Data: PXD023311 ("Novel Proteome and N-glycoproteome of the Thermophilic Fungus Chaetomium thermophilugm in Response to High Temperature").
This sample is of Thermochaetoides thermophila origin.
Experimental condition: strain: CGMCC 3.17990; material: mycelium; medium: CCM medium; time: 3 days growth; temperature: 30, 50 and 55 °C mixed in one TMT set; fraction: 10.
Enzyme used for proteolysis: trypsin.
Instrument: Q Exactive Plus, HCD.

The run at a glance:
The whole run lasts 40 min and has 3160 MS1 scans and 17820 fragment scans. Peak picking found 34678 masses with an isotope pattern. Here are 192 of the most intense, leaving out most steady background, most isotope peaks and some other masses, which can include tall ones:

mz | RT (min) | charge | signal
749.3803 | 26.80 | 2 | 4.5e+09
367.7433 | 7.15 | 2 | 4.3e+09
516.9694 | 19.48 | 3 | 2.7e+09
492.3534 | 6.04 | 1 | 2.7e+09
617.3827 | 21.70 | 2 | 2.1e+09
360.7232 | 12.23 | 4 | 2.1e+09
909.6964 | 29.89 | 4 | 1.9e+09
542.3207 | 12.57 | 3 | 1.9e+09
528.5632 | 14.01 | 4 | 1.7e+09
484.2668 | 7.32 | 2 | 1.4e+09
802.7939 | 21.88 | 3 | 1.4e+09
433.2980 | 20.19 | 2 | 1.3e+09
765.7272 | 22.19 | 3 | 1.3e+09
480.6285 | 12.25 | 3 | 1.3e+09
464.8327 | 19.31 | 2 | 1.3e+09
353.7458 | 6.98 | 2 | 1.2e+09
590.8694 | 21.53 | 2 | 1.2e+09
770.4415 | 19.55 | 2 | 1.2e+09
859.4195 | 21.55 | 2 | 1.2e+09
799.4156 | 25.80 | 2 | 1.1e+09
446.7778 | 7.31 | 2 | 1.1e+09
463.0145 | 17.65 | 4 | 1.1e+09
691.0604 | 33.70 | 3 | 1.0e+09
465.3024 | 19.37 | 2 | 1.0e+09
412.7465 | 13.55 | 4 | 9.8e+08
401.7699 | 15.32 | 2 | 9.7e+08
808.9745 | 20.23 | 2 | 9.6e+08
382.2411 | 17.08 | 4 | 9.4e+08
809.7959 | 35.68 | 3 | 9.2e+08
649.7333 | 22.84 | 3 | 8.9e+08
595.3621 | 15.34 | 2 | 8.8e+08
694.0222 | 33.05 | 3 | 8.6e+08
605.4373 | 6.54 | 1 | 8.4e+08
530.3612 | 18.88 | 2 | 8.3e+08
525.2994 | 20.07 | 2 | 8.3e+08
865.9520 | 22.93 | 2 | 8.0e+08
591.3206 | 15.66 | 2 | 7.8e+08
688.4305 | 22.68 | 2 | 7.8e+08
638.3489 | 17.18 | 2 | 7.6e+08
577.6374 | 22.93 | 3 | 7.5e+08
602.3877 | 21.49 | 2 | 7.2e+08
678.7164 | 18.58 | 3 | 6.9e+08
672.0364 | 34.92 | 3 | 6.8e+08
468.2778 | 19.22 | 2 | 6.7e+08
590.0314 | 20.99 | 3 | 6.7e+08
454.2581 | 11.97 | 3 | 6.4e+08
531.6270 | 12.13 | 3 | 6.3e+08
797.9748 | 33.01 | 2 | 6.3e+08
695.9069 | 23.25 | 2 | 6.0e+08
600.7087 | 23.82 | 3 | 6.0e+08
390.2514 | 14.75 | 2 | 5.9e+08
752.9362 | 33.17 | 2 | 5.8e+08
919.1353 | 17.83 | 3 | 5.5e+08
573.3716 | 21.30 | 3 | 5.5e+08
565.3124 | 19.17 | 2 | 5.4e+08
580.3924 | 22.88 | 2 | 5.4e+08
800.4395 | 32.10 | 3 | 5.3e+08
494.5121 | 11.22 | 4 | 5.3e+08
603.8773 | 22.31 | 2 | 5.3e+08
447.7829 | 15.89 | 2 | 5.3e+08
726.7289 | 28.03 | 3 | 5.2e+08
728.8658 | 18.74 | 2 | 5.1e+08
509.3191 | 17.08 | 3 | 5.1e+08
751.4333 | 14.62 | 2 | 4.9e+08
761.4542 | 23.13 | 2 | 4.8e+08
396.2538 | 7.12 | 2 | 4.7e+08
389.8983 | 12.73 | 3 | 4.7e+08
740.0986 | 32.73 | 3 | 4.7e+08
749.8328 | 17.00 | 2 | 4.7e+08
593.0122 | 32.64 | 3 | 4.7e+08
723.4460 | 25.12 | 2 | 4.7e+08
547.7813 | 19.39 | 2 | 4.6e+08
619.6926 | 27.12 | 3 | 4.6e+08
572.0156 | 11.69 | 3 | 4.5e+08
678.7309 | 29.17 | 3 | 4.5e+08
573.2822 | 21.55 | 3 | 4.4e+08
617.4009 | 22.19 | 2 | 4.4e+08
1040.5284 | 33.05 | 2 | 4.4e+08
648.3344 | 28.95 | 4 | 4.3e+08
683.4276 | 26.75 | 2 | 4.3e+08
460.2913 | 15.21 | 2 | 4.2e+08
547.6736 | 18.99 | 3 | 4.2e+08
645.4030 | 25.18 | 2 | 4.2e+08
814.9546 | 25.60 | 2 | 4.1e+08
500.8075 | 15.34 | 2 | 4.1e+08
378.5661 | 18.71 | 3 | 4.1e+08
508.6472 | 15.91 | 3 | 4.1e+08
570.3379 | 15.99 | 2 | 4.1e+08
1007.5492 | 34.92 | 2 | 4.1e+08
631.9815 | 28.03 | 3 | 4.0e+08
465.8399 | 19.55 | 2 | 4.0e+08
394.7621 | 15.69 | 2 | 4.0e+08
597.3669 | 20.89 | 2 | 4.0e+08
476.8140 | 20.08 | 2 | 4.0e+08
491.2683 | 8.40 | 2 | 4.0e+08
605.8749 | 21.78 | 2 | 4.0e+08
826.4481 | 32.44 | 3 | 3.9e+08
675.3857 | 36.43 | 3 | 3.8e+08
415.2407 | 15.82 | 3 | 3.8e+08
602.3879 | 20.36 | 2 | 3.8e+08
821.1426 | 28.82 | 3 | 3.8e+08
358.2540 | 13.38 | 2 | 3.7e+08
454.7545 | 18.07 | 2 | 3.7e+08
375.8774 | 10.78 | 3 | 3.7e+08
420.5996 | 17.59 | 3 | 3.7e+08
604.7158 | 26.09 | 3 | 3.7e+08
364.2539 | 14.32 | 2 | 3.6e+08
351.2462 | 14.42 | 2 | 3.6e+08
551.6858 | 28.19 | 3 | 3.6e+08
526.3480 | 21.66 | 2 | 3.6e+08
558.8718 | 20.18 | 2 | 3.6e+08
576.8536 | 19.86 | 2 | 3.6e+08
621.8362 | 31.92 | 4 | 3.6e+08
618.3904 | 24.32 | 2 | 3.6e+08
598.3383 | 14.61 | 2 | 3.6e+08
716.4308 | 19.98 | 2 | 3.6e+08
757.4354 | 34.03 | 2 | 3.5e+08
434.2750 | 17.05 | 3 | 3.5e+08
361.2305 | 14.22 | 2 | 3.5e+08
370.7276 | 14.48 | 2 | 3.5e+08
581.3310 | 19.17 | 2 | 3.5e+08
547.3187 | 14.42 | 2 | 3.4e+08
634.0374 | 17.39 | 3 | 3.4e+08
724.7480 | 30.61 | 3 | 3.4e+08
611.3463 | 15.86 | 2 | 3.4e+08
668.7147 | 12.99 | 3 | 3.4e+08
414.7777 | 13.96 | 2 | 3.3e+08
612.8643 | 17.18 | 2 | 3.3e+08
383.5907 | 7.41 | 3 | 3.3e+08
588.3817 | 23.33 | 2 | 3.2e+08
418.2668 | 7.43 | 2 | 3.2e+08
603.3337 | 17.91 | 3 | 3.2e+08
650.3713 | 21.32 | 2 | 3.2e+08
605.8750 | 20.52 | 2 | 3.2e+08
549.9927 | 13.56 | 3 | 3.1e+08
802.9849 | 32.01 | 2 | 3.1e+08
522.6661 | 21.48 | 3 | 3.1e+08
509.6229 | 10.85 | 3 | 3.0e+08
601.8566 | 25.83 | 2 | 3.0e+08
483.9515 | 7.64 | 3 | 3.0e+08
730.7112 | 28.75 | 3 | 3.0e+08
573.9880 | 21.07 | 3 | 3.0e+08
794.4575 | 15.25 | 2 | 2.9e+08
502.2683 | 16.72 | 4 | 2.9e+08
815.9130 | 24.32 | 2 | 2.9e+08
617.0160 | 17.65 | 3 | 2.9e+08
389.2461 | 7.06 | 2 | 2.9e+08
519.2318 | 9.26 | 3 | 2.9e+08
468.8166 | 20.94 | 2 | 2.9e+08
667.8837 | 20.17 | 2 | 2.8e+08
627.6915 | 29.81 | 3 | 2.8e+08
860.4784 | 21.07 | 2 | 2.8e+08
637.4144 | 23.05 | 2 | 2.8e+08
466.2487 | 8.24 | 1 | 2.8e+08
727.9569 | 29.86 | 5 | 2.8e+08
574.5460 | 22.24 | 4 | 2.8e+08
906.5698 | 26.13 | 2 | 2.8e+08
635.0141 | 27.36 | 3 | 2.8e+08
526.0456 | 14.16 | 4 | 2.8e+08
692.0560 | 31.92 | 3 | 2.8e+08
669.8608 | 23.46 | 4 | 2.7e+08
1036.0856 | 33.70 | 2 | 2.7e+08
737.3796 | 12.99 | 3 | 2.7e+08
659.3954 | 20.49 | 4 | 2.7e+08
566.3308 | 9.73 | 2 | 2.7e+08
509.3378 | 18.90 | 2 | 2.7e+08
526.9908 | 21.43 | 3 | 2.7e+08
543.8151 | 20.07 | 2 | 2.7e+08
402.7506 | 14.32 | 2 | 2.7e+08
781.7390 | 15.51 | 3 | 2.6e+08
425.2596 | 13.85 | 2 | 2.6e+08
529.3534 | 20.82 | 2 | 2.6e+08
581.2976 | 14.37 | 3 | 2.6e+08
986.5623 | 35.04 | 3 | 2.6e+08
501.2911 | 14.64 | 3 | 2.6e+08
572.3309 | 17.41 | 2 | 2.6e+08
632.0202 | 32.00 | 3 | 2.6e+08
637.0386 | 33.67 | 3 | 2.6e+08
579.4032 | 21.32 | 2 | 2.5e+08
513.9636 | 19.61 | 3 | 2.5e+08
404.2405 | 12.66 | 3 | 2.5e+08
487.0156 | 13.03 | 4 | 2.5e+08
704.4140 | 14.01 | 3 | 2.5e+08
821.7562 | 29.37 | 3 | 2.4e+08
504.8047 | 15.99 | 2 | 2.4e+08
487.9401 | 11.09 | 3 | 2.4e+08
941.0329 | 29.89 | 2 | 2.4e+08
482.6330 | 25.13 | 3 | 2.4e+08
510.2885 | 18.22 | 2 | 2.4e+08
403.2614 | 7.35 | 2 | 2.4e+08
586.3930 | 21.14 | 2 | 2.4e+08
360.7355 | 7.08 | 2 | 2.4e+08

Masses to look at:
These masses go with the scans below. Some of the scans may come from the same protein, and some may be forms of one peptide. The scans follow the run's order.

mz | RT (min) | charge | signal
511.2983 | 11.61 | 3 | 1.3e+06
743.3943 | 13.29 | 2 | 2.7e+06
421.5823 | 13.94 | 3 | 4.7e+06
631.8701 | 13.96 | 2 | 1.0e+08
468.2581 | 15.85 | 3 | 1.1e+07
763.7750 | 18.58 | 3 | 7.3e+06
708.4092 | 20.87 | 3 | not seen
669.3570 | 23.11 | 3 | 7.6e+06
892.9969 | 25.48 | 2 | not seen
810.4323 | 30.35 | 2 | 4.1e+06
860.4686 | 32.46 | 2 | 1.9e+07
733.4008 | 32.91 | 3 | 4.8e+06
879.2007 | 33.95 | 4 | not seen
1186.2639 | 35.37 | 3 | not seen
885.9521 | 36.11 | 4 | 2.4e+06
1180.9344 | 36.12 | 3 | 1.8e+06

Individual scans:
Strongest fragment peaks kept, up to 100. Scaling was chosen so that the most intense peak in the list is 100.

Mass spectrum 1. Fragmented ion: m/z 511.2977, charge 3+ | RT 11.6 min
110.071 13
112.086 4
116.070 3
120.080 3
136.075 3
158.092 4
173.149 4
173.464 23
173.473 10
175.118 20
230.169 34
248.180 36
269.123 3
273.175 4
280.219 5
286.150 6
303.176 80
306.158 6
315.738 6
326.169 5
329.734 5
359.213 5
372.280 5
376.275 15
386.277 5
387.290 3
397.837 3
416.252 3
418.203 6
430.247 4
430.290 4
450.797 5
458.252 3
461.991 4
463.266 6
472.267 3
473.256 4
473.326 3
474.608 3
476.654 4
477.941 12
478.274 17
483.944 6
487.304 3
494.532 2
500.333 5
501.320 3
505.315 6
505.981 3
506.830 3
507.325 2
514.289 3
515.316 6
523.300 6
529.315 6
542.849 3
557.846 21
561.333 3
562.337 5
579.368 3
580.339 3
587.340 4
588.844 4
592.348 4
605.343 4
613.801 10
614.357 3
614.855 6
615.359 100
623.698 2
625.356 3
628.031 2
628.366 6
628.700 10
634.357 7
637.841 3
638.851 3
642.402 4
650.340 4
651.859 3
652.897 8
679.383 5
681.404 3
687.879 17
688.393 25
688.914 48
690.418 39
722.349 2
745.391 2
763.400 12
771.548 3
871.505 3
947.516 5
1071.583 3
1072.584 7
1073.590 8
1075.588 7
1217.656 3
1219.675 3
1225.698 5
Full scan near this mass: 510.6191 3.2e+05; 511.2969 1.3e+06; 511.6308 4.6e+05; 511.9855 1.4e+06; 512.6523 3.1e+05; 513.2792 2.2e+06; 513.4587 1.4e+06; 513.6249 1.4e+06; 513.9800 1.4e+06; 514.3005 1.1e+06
Match: [TMT6plex]-EAVLK[TMT6plex]DDQR
Assignment confidence: good, 95%
Peak labels:
112.09: imm. R-17
158.09: y1-17
175.12: y1
230.17: intact tag
286.15: y2-17
303.18: y2
359.21: b1
418.20: y3
430.25: b2
500.33: b5(2+)
501.32: a3
529.32: b3
557.85: b6(2+)
587.34: y8(2+)
615.36: b7(2+)
642.40: b4
679.38: b8(2+)

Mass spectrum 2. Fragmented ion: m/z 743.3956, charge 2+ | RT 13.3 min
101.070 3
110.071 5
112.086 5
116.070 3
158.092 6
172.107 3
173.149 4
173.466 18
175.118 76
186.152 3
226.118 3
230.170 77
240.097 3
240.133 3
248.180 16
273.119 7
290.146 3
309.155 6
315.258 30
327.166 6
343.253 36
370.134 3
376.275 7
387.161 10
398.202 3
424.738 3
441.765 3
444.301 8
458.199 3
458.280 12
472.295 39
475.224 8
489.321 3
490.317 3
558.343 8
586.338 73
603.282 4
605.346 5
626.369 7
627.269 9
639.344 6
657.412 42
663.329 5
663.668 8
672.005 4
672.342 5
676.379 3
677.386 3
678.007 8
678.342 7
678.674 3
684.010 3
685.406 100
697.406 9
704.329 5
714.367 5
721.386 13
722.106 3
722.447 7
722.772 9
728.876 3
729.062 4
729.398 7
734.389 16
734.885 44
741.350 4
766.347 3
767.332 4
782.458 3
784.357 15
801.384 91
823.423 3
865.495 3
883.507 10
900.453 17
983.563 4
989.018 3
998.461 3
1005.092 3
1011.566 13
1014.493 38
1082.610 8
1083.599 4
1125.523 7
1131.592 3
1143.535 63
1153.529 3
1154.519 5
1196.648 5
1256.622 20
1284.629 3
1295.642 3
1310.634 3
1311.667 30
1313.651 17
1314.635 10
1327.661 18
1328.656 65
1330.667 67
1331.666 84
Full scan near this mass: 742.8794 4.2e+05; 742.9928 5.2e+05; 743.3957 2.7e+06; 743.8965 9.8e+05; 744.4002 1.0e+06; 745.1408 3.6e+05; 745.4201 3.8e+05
Match: [TMT6plex]-IENVPTQANDR
Assignment confidence: firm, 99%
Peak labels:
101.07: imm. Q
112.09: imm. R-17
158.09: y1-17
175.12: y1
230.17: intact tag
273.12: y2-17
290.15: y2
309.16: internal PTQ-18
315.26: a1
327.17: internal PTQ
343.25: b1
387.16: y3-17
398.20: internal PTQA
444.30: a2
458.20: y4-17
472.30: b2
475.22: y4
558.34: a3
586.34: b3
603.28: y5
627.27: internal PTQAND
657.41: a4
685.41: b4
704.33: y6
734.39: parent-18(2+)
734.89: parent-17(2+)
782.46: b5
784.36: y7-17
801.38: y7
865.50: b6-18
883.51: b6
900.45: y8
983.56: a7
1011.57: b7
1014.49: y9
1082.61: b8
1125.52: y10-18
1143.54: y10
1196.65: b9
1311.67: b10

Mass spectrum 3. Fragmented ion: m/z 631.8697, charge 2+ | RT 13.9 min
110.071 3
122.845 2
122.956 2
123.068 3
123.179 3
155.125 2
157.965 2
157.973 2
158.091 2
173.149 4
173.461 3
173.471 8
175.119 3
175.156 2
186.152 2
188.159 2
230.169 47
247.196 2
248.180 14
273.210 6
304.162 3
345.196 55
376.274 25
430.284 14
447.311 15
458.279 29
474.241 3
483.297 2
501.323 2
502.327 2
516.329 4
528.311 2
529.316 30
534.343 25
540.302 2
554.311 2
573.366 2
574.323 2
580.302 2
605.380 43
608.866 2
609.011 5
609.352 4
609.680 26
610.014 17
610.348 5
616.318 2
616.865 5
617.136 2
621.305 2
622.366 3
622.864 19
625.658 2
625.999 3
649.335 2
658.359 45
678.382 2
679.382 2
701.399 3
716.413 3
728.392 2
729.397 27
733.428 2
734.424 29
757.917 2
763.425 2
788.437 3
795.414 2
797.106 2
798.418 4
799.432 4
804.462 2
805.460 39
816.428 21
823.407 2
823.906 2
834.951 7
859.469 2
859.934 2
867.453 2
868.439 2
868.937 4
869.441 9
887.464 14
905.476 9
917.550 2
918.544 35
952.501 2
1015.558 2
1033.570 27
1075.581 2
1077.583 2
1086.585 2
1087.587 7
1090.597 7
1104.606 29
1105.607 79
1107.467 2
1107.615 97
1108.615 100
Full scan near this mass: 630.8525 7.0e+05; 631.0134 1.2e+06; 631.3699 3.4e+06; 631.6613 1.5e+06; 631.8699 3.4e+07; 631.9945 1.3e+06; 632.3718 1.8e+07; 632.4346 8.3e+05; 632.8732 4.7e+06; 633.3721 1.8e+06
Match: [TMT6plex]-DLAEASAK[TMT6plex]
Assignment confidence: firm, 99%
Peak labels:
230.17: intact tag
345.20: b1
376.27: y1
430.28: a2
447.31: y2
458.28: b2
501.32: a3
516.33: y3-18
529.32: b3
534.34: y3
605.38: y4
622.86: parent-18(2+)
658.36: b4
701.40: a5
716.41: y5-18
729.40: b5
734.42: y5
788.44: y6-17
798.42: b6-18
805.46: y6
816.43: b6
859.47: a7
887.46: b7
918.54: y7

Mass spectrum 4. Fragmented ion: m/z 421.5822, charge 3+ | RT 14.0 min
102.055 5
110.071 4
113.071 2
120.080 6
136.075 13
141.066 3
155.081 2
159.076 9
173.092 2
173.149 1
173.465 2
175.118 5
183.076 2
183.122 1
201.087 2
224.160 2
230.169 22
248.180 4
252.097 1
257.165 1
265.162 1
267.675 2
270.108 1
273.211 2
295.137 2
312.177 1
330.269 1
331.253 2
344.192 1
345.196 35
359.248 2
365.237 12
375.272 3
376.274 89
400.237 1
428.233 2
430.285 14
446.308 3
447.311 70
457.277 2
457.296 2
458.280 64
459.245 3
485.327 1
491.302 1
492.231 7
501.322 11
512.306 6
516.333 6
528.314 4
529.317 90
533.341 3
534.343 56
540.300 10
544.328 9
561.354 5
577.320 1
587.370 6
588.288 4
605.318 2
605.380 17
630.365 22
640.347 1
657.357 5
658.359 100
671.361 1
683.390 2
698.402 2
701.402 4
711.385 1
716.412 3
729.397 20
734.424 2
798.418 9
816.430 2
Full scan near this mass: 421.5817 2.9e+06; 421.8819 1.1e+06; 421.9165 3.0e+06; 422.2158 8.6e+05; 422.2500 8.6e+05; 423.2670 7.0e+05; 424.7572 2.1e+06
Same neutral mass as scan 3, at another charge and at about the same time. Shared peaks include that scan's b4, b5, b6, y1, y2, y3, y4 and y5.
Match: [TMT6plex]-DLAEASAK[TMT6plex]
Assignment confidence: firm, 99%
Peak labels:
102.06: imm. E
141.07: internal AS-18
159.08: internal AS
173.09: internal AE-28
183.08: internal AE-18
201.09: internal AE
224.16: y2(2+)
230.17: intact tag
267.68: y3(2+)
345.20: b1
359.25: y1-17
376.27: y1
430.29: a2
447.31: y2
458.28: b2
501.32: a3
516.33: y3-18
529.32: b3
534.34: y3
587.37: y4-18
605.38: y4
630.37: a4
640.35: b4-18
658.36: b4
701.40: a5
711.39: b5-18
716.41: y5-18
729.40: b5
734.42: y5
798.42: b6-18
816.43: b6

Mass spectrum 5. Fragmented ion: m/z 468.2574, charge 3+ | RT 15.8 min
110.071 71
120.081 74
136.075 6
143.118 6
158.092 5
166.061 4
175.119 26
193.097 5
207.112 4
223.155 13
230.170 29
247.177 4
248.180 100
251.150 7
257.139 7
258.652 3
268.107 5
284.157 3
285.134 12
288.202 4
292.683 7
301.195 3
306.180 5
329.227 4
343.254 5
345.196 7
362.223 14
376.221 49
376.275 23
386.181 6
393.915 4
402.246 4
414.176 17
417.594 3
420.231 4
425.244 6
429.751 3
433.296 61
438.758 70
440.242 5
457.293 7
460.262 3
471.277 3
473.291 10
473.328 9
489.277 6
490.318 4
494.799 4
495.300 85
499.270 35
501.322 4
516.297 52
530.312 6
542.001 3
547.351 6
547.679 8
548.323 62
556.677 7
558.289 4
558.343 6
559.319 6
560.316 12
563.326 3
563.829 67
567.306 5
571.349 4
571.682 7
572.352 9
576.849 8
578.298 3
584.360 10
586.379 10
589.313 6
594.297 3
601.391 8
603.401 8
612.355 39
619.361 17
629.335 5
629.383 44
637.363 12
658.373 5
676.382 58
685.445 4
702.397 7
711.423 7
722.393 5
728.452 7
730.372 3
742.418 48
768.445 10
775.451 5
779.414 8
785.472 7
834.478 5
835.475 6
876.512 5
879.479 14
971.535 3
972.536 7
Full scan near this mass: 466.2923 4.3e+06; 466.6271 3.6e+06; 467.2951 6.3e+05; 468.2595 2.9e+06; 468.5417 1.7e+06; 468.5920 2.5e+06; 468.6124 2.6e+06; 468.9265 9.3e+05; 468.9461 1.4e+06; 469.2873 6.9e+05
Match: unidentified

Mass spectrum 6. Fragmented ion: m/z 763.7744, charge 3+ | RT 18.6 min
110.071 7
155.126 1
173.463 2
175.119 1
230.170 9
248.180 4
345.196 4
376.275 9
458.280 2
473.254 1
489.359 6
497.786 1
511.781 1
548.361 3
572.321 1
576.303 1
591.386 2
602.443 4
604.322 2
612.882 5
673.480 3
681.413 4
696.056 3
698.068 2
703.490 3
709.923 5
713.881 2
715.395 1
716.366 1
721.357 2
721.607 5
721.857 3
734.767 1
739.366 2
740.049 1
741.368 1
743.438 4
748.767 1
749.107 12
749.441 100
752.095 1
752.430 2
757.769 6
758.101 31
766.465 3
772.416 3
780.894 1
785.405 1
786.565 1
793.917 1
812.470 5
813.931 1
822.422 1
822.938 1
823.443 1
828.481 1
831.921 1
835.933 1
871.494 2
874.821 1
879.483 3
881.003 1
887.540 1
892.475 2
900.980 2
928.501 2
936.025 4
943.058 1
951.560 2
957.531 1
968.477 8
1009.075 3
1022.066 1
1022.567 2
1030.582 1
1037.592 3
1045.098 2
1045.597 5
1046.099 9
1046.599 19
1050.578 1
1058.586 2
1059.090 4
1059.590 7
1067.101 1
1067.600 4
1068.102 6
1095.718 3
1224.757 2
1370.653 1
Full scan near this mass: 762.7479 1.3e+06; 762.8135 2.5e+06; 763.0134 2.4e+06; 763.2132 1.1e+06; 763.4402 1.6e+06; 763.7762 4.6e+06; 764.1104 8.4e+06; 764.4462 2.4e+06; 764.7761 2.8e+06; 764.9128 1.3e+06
Match: no reliable match

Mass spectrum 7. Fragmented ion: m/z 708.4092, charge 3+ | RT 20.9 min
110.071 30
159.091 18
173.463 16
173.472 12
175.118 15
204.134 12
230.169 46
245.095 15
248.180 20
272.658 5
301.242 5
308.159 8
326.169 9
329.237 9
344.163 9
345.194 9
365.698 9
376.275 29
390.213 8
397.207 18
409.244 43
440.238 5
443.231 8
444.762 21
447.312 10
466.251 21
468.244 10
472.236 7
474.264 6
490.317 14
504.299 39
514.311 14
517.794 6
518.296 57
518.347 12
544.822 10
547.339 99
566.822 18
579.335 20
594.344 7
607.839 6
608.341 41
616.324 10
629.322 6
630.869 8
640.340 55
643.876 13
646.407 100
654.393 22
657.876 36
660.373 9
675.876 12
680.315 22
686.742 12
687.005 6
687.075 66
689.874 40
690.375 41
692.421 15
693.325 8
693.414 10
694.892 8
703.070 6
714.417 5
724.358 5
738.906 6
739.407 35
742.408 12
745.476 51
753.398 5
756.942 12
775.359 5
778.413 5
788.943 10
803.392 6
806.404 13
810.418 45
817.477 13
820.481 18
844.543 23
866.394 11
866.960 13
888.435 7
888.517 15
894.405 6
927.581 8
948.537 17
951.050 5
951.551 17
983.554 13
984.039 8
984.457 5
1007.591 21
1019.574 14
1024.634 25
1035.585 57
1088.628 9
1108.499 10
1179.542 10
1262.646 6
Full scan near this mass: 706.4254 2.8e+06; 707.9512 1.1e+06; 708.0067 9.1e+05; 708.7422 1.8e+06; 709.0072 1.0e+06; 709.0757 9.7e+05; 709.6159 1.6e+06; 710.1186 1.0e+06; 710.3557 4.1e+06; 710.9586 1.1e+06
Match: [TMT6plex]-DK[TMT6plex]DAFPM[Oxidation]VVVGNK[TMT6plex]
Assignment confidence: firm, 99%
Peak labels:
230.17: intact tag
344.16: internal PM[Oxidation]V
345.19: b1
376.28: y1
409.24: b3(2+)
443.23: internal PM[Oxidation]VV
444.76: b4(2+)
490.32: y2
518.30: b5(2+)
544.82: y8(2+)
547.34: y3
566.82: b6(2+)
640.34: b7(2+)
646.41: y4
687.08: parent-64(3+)
689.87: b8(2+)
690.38: b8(2+) M+1
739.41: b9(2+)
745.48: y5
788.94: b10(2+)
817.48: b3
844.54: y6
888.52: b4
927.58: y7-64
1007.59: a5
1024.63: y8-64
1035.59: b5
1088.63: y8
1262.65: b7-17

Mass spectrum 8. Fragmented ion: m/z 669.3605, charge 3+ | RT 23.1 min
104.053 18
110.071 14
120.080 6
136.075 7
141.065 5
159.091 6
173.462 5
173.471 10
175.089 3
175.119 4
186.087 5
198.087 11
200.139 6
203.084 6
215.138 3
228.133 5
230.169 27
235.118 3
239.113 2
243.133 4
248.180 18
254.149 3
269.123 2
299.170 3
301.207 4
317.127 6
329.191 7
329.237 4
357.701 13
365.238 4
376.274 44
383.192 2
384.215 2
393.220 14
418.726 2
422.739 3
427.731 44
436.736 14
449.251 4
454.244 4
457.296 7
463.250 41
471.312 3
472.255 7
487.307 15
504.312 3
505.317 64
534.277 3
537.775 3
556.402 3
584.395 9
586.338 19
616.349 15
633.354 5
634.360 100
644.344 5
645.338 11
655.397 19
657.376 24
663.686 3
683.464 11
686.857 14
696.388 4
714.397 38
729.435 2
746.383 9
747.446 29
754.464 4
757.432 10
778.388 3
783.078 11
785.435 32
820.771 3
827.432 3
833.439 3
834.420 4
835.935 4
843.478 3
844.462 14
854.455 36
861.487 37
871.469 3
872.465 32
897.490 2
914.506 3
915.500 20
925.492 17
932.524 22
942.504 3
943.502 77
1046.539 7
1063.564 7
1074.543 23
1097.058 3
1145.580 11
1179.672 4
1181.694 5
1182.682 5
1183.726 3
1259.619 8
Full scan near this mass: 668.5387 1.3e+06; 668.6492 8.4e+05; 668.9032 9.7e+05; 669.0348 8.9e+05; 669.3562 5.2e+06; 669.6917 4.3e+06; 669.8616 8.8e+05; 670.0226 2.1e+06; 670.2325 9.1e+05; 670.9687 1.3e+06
Match: [TMT6plex]-VQEAGASAMANLEEK[TMT6plex]
Assignment confidence: firm, 99%
Peak labels:
104.05: imm. M
175.09: internal AM-28
186.09: internal AN
200.14: internal NL-28
203.08: internal AM
215.14: internal LE-28
228.13: internal NL
230.17: intact tag
243.13: internal LE
299.17: internal ANL
317.13: internal MAN
329.24: b1
376.27: y1
457.30: b2
487.31: y2-18
505.32: y2
586.34: b3
616.35: y3-18
634.36: y3
657.38: b4
663.69: parent-17(3+)
696.39: b5-18
714.40: b5
729.44: y4-18
747.45: y4
785.44: b6
843.48: y5-18
844.46: y5-17
854.46: b7-18
861.49: y5
872.47: b7
914.51: y6-18
915.50: y6-17
925.49: b8-18
932.52: y6
943.50: b8
1046.54: y7-17
1063.56: y7
1074.54: b9
1145.58: b10
1259.62: b11

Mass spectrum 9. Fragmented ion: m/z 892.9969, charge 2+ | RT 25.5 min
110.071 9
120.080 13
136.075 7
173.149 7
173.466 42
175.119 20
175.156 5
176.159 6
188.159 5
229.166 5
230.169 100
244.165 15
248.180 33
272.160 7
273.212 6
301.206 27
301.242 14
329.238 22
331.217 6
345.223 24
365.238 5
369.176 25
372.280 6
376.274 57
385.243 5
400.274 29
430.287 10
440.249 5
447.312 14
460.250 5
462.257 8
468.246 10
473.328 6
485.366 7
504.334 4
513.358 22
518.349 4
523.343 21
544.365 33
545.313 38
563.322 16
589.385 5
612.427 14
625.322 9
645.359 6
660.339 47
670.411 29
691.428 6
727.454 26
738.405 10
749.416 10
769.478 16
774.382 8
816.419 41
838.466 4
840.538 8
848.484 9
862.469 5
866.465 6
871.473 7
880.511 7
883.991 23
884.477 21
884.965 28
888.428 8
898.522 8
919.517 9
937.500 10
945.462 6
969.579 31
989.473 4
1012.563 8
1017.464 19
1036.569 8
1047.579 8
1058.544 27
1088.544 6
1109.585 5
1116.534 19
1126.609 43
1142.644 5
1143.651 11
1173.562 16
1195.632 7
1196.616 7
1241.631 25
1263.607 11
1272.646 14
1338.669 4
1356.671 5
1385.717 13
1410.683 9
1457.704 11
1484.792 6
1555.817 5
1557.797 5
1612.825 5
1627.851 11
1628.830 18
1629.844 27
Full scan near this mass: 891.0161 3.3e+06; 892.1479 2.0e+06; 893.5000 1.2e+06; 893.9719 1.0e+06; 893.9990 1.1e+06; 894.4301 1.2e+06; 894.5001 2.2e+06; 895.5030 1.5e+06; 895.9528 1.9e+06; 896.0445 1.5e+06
Match: [TMT6plex]-TMYLQAVC[Carbamidomethyl]AAAK[TMT6plex]
Assignment confidence: good, 90%
Peak labels:
136.08: imm. Y
230.17: intact tag
331.22: b1
376.27: y1
430.29: y2-17
447.31: y2
462.26: b2
518.35: y3
589.39: y4
625.32: b3
738.41: b4
749.42: y5
838.47: a5
848.48: y6
866.47: b5
883.99: parent-18(2+)
884.48: parent-17(2+)
919.52: y7
937.50: b6
1036.57: b7
1047.58: y8
1338.67: b10

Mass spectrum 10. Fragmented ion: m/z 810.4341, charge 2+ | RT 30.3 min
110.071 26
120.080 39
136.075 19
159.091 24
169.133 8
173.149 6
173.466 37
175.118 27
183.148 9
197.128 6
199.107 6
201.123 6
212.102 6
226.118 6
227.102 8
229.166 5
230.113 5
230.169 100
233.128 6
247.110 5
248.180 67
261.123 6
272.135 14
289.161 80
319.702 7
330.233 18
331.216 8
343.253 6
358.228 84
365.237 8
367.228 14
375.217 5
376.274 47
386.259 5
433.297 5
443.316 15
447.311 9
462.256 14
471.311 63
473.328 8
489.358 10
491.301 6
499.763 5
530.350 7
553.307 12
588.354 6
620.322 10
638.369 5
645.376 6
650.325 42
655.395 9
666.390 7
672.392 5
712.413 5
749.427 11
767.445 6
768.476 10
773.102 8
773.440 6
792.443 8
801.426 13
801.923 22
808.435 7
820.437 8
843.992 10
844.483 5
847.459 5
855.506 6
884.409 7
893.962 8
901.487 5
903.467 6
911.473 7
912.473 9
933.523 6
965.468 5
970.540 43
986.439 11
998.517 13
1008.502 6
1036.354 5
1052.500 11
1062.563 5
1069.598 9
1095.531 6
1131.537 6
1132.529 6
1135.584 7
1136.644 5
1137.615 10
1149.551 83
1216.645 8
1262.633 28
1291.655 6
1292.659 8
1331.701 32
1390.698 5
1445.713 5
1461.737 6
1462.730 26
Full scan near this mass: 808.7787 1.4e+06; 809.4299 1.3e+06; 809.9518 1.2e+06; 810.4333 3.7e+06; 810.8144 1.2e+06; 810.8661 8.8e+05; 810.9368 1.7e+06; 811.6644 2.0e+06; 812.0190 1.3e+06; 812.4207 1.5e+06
Match: [TMT6plex]-QLPSLSDVFDNR
Assignment confidence: firm, 99%
Peak labels:
120.08: imm. F
175.12: y1
201.12: internal SL
230.17: intact tag
272.14: y2-17
289.16: y2
330.23: a1
358.23: b1
443.32: a2
471.31: b2
638.37: b4-17
650.33: y5
655.40: b4
768.48: b5
801.43: parent-18(2+)
801.92: parent-17(2+)
855.51: b6
965.47: y8
970.54: b7
1052.50: y9
1069.60: b8
1131.54: y10-18
1132.53: y10-17
1149.55: y10
1262.63: y11
1331.70: b10

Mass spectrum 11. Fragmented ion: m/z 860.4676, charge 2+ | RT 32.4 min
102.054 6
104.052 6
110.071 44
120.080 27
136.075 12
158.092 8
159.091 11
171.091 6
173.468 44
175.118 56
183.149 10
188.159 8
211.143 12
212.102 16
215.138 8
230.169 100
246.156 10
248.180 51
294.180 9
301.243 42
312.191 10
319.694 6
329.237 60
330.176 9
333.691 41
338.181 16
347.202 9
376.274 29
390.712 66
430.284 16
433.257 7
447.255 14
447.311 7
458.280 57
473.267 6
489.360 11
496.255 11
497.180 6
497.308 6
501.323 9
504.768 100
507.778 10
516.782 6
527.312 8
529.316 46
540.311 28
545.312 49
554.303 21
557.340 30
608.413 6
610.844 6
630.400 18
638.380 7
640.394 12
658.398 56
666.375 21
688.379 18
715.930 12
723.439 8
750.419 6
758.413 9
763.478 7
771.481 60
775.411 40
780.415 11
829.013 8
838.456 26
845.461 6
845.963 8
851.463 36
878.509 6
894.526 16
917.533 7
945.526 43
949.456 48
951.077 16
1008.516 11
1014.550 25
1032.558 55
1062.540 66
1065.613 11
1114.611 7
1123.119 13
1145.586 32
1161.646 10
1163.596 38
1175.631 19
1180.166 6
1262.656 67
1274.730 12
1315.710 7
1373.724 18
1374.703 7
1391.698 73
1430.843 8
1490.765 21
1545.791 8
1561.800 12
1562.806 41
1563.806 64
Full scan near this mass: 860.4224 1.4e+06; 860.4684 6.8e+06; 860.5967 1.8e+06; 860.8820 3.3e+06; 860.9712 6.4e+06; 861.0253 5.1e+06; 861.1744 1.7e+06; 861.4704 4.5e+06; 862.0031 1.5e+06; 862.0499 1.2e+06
Match: no reliable match

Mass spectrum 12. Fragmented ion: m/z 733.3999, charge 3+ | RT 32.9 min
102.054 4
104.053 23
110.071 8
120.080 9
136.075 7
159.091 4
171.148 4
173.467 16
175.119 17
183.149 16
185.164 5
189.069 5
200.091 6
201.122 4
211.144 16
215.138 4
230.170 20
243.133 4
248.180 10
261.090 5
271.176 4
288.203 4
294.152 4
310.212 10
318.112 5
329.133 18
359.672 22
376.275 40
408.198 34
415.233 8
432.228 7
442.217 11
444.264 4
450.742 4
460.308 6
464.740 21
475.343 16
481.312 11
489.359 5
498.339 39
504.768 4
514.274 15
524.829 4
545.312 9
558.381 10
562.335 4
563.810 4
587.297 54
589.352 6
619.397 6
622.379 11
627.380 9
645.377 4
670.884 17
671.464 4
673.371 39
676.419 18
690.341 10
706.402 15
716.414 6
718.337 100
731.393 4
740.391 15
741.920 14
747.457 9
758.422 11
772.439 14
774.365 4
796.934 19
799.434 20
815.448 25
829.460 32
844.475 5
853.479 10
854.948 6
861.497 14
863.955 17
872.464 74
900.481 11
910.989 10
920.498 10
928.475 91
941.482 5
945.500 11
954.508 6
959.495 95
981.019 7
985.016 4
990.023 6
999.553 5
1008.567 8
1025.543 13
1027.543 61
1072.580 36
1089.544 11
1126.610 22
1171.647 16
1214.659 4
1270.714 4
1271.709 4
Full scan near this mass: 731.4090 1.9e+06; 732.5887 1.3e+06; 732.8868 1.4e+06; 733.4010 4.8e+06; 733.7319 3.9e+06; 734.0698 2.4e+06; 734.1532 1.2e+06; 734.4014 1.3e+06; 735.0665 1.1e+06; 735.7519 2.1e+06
Match: [TMT6plex]-ENNMPIVVLSGGMEPIIR
Assignment confidence: firm, 99%
Peak labels:
102.05: imm. E
104.05: imm. M
175.12: y1
183.15: internal PI-28
189.07: internal GM
201.12: internal LS
211.14: internal PI
230.17: intact tag
261.09: internal ME
271.18: y2-17
288.20: y2
310.21: internal PIV
318.11: internal GME
481.31: y4-17
498.34: y4
587.30: b3
627.38: y5
690.34: a4
718.34: b4
758.42: y6
815.45: y7
872.46: y8
900.48: a6
920.50: y17(2+)
928.48: b6
941.48: y9-18
959.50: y9
999.55: a7
1027.54: b7
1072.58: y10
1126.61: b8
1171.65: y11
1270.71: y12
1271.71: y12 M+1
Likely co-fragmented peptide: [TMT6plex]-SDLQVGMELEDAAYEEWK[TMT6plex]K[TMT6plex], charge 4, m/z 732.88; its peaks: y1 376.28, b2 432.23, b3 545.31, b4 673.37, b5 772.44, b6 829.46, b8 1089.54

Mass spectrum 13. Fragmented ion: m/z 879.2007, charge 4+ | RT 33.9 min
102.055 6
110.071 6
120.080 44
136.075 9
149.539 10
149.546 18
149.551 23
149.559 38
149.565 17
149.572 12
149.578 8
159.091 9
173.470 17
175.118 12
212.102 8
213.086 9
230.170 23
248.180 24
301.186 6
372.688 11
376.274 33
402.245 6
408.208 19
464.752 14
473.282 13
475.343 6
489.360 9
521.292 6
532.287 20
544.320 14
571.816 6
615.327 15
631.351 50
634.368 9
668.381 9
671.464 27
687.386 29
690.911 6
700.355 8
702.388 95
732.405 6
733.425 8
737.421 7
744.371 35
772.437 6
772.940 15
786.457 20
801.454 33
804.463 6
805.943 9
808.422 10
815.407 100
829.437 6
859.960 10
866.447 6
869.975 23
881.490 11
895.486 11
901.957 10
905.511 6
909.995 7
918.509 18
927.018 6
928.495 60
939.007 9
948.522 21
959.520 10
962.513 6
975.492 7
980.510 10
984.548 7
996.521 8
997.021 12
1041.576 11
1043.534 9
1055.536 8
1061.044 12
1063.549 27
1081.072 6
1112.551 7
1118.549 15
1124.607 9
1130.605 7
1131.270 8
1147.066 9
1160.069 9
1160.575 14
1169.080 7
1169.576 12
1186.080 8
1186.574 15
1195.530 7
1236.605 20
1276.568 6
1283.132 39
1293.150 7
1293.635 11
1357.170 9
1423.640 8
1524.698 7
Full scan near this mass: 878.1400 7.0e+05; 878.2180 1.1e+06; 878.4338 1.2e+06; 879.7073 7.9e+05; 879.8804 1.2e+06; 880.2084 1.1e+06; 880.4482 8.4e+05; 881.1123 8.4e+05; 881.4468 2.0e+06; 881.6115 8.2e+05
Match: [TMT6plex]-AAGDAEAIITFDK[TMT6plex]DDEDTLDFVASAANIR isolated at M+1
Assignment confidence: firm, 99%
Peak labels:
102.06: imm. E
120.08: imm. F
175.12: y1
230.17: intact tag
402.25: y3
473.28: y4
544.32: y5
615.33: b5
631.35: y6
702.39: y7
744.37: b6
801.45: y8
815.41: b7
881.49: b13(2+)
928.50: b8
939.01: b14(2+)
948.52: y9
996.52: b15(2+)
997.02: b15(2+) M+1
1041.58: b9
1061.04: b16(2+)
1063.55: y10
1112.55: y18(2+)
1118.55: b17(2+)
1124.61: b10-18
1160.07: b18-18(2+)
1160.58: b18-17(2+)
1169.08: b18(2+)
1169.58: b18(2+) M+1
1186.08: y19(2+)
1186.57: y19(2+) M+1
1236.61: y20(2+)
1283.13: b20(2+)
1293.15: y21(2+)

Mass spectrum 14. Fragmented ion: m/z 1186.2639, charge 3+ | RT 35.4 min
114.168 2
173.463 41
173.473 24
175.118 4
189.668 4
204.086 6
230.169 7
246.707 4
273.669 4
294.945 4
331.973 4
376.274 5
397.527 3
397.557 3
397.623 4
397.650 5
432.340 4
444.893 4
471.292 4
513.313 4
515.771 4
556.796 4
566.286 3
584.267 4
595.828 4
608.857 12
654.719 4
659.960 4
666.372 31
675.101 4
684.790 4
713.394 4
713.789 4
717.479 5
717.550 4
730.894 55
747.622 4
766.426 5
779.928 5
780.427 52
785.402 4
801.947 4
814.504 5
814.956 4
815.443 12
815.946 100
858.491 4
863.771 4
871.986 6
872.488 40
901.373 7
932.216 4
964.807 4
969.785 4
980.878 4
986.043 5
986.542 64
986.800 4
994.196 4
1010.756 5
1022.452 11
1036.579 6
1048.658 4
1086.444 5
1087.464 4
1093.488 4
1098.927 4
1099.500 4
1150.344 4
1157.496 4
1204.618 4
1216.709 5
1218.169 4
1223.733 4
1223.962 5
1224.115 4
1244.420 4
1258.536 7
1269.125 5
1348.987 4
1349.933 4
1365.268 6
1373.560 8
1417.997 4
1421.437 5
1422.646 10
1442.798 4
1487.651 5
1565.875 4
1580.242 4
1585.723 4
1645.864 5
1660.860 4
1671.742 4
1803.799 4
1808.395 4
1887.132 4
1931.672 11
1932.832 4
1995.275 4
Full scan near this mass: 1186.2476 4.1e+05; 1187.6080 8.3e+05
Match: [TMT6plex]-K[TMT6plex]QC[Carbamidomethyl]IIDDEVALLDVLDTAGQEEYSAM[Oxidation]R
Assignment confidence: firm, 99%
Peak labels:
175.12: y1
230.17: intact tag
608.86: b6(2+)
666.37: b7(2+)
730.89: b8(2+)
780.43: b9(2+)
815.95: b10(2+)
858.49: b3-17
872.49: b11(2+)
901.37: y7
986.54: b13(2+)
1022.45: y9-64
1086.44: y9
1093.49: y10-64
1157.50: y10
1216.71: b6
1258.54: y11
1373.56: y12
1422.65: y13-64
1585.72: y14

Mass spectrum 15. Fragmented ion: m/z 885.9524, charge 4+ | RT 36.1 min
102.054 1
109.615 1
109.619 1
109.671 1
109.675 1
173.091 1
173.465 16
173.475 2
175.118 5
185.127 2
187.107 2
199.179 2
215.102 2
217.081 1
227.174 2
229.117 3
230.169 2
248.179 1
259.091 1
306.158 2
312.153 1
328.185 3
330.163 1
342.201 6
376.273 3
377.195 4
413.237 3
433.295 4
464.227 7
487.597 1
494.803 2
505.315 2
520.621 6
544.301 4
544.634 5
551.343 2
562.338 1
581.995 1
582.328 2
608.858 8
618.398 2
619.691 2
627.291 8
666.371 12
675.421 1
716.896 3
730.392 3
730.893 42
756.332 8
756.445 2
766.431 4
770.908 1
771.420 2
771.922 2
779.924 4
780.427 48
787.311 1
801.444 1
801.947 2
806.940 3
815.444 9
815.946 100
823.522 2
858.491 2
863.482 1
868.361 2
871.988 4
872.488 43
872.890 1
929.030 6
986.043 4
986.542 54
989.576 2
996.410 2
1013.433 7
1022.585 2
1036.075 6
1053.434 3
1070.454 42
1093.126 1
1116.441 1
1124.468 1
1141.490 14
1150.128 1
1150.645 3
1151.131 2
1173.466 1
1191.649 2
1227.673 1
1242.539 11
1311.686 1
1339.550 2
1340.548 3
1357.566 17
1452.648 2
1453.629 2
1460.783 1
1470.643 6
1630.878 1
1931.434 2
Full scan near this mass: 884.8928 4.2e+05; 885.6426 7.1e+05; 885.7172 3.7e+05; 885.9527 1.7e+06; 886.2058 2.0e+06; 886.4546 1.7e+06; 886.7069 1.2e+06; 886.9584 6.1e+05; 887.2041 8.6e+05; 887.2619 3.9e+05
Compared with scan 14, the neutral mass is about 15.99 Da lighter. Shared peaks include scan 14's b6(2+), b7(2+), b8(2+), b9(2+), b10(2+), b11(2+), b13(2+) and y1. Moved by the same mass: that scan's y9 to 1070.45, y10 to 1141.49, y11 to 1242.54, y12 to 1357.57.
Match: [TMT6plex]-K[TMT6plex]QC[Carbamidomethyl]IIDDEVALLDVLDTAGQEEYSAMR
Assignment confidence: firm, 99%
Peak labels:
102.05: imm. E
173.09: internal TA
175.12: y1
185.13: internal AL
187.11: internal DV-28
199.18: internal II-28
215.10: internal DV
217.08: internal DT
227.17: internal II
229.12: internal ID
230.17: intact tag
259.09: internal EE
306.16: y2
312.15: internal LDT-18
328.19: internal LDV
330.16: internal LDT
342.20: internal IID
377.20: y3
413.24: internal EVAL
464.23: y4
494.80: b4(2+)
551.34: b5(2+)
608.86: b6(2+)
627.29: y5
666.37: b7(2+)
730.89: b8(2+)
756.33: y6
771.42: b9-18(2+)
771.92: b9-18(2+) M+1
780.43: b9(2+)
806.94: b10-18(2+)
815.95: b10(2+)
858.49: b3-17
863.48: b11-18(2+)
872.49: b11(2+)
929.03: b12(2+)
986.54: b13(2+)
996.41: y8-17
1013.43: y8
1036.08: b14(2+)
1053.43: y9-17
1070.45: y9
1124.47: y10-17
1141.49: y10
1150.13: b16(2+)
1191.65: b17-18(2+)
1242.54: y11
1339.55: y12-18
1340.55: y12-17
1357.57: y12
1452.65: y13-18
1453.63: y13-17
1460.78: b8
1470.64: y13
1630.88: b10

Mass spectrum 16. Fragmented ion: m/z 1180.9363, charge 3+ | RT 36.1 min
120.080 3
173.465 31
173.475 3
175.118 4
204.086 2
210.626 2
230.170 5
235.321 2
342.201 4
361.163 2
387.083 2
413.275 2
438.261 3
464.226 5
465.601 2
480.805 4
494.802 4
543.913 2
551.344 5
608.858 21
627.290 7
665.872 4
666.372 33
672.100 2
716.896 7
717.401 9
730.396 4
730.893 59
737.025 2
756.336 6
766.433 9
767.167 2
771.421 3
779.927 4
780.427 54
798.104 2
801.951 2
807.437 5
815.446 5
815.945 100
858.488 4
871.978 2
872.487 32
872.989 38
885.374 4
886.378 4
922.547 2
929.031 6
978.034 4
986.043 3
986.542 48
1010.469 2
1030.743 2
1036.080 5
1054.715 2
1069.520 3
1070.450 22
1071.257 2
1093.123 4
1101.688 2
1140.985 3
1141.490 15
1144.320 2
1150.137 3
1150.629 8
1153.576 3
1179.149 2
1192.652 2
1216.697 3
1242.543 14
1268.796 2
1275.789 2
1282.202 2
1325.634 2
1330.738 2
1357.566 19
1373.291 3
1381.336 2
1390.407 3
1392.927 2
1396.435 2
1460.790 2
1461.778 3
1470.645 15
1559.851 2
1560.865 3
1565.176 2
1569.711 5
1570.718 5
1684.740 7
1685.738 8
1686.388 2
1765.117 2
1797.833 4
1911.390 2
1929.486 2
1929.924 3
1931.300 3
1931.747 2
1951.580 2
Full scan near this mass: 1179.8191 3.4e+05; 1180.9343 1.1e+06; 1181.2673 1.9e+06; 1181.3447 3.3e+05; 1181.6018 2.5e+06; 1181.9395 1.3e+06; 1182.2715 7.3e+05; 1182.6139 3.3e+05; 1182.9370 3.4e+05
The same neutral mass as scan 15, in a different charge state and at about the same time. The peaks in common include scan 15's y4, y5, y6, y9, y10, y11, y12 and y13.
Match: [TMT6plex]-K[TMT6plex]QC[Carbamidomethyl]IIDDEVALLDVLDTAGQEEYSAMR
Assignment confidence: firm, 99%
Peak labels:
175.12: y1
230.17: intact tag
342.20: internal IID
438.26: b3(2+)
464.23: y4
494.80: b4(2+)
551.34: b5(2+)
608.86: b6(2+)
627.29: y5
666.37: b7(2+)
730.89: b8(2+)
756.34: y6
771.42: b9-18(2+)
780.43: b9(2+)
807.44: b10-17(2+)
815.95: b10(2+)
858.49: b3-17
872.49: b11(2+)
872.99: b11(2+) M+1
885.37: y7
929.03: b12(2+)
978.03: b13-17(2+)
986.54: b13(2+)
1036.08: b14(2+)
1070.45: y9
1101.69: b5
1141.49: y10
1150.14: b16(2+)
1216.70: b6
1242.54: y11
1357.57: y12
1460.79: b8
1470.65: y13
1559.85: b9
1560.87: b9 M+1
1569.71: y14
1570.72: y14 M+1
1684.74: y15
1685.74: y15 M+1
1797.83: y16

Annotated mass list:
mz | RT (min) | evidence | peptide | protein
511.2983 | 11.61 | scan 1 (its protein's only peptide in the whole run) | [TMT6plex]-EAVLK[TMT6plex]DDQR | Ubiquitin-activating enzyme-like protein (G0RZ54) (rests on one peptide)
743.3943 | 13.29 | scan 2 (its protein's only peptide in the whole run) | [TMT6plex]-IENVPTQANDR | Peptidyl-prolyl cis-trans isomerase (G0S7F1) (rests on one peptide)
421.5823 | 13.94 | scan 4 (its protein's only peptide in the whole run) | [TMT6plex]-DLAEASAK[TMT6plex] | Mitochondrial import receptor subunit TOM20 (G0S6E4) (rests on one peptide)
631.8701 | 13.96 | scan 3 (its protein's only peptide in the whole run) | [TMT6plex]-DLAEASAK[TMT6plex] | Mitochondrial import receptor subunit TOM20 (G0S6E4) (rests on one peptide)
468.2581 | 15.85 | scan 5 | not assigned | -
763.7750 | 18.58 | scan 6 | not assigned | -
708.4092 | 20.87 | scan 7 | [TMT6plex]-DK[TMT6plex]DAFPM[Oxidation]VVVGNK[TMT6plex] | Ras-like protein (G0S3W0)
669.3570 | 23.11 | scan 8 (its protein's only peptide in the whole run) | [TMT6plex]-VQEAGASAMANLEEK[TMT6plex] | Importin N-terminal domain-containing protein (G0SGZ5) (rests on one peptide)
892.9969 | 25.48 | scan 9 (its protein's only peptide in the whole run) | [TMT6plex]-TMYLQAVC[Carbamidomethyl]AAAK[TMT6plex] | Histidinol-phosphatase (G0S3U1) (rests on one peptide)
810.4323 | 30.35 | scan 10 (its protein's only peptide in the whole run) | [TMT6plex]-QLPSLSDVFDNR | HMG box domain-containing protein (G0SBJ4) (rests on one peptide)
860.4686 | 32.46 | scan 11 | not assigned | -
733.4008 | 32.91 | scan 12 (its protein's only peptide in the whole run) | [TMT6plex]-ENNMPIVVLSGGMEPIIR | Phosphatase-like protein (G0S7P6) (rests on one peptide)
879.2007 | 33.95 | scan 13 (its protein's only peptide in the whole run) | [TMT6plex]-AAGDAEAIITFDK[TMT6plex]DDEDTLDFVASAANIR isolated at M+1 | Ubiquitin-activating enzyme-like protein (G0RZ54) (rests on one peptide)
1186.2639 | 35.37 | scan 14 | [TMT6plex]-K[TMT6plex]QC[Carbamidomethyl]IIDDEVALLDVLDTAGQEEYSAM[Oxidation]R | Ras-like protein (G0S3W0)
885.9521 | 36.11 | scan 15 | [TMT6plex]-K[TMT6plex]QC[Carbamidomethyl]IIDDEVALLDVLDTAGQEEYSAMR | Ras-like protein (G0S3W0)
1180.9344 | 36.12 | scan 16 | [TMT6plex]-K[TMT6plex]QC[Carbamidomethyl]IIDDEVALLDVLDTAGQEEYSAMR | Ras-like protein (G0S3W0)

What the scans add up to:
- Scans 1 and 13: 2 peptides of Ubiquitin-activating enzyme-like protein (CTHT_0001750, G0RZ54, Chaetomium thermophilum). These scans cover residues 315-323 and 350-378 of its 662 residues.
- Scans 7, 14, 15 and 16: 2 peptides of Ras-like protein (CTHT_0039070, G0S3W0, Chaetomium thermophilum). These scans cover residues 47-73 and 110-122 of its 214 residues.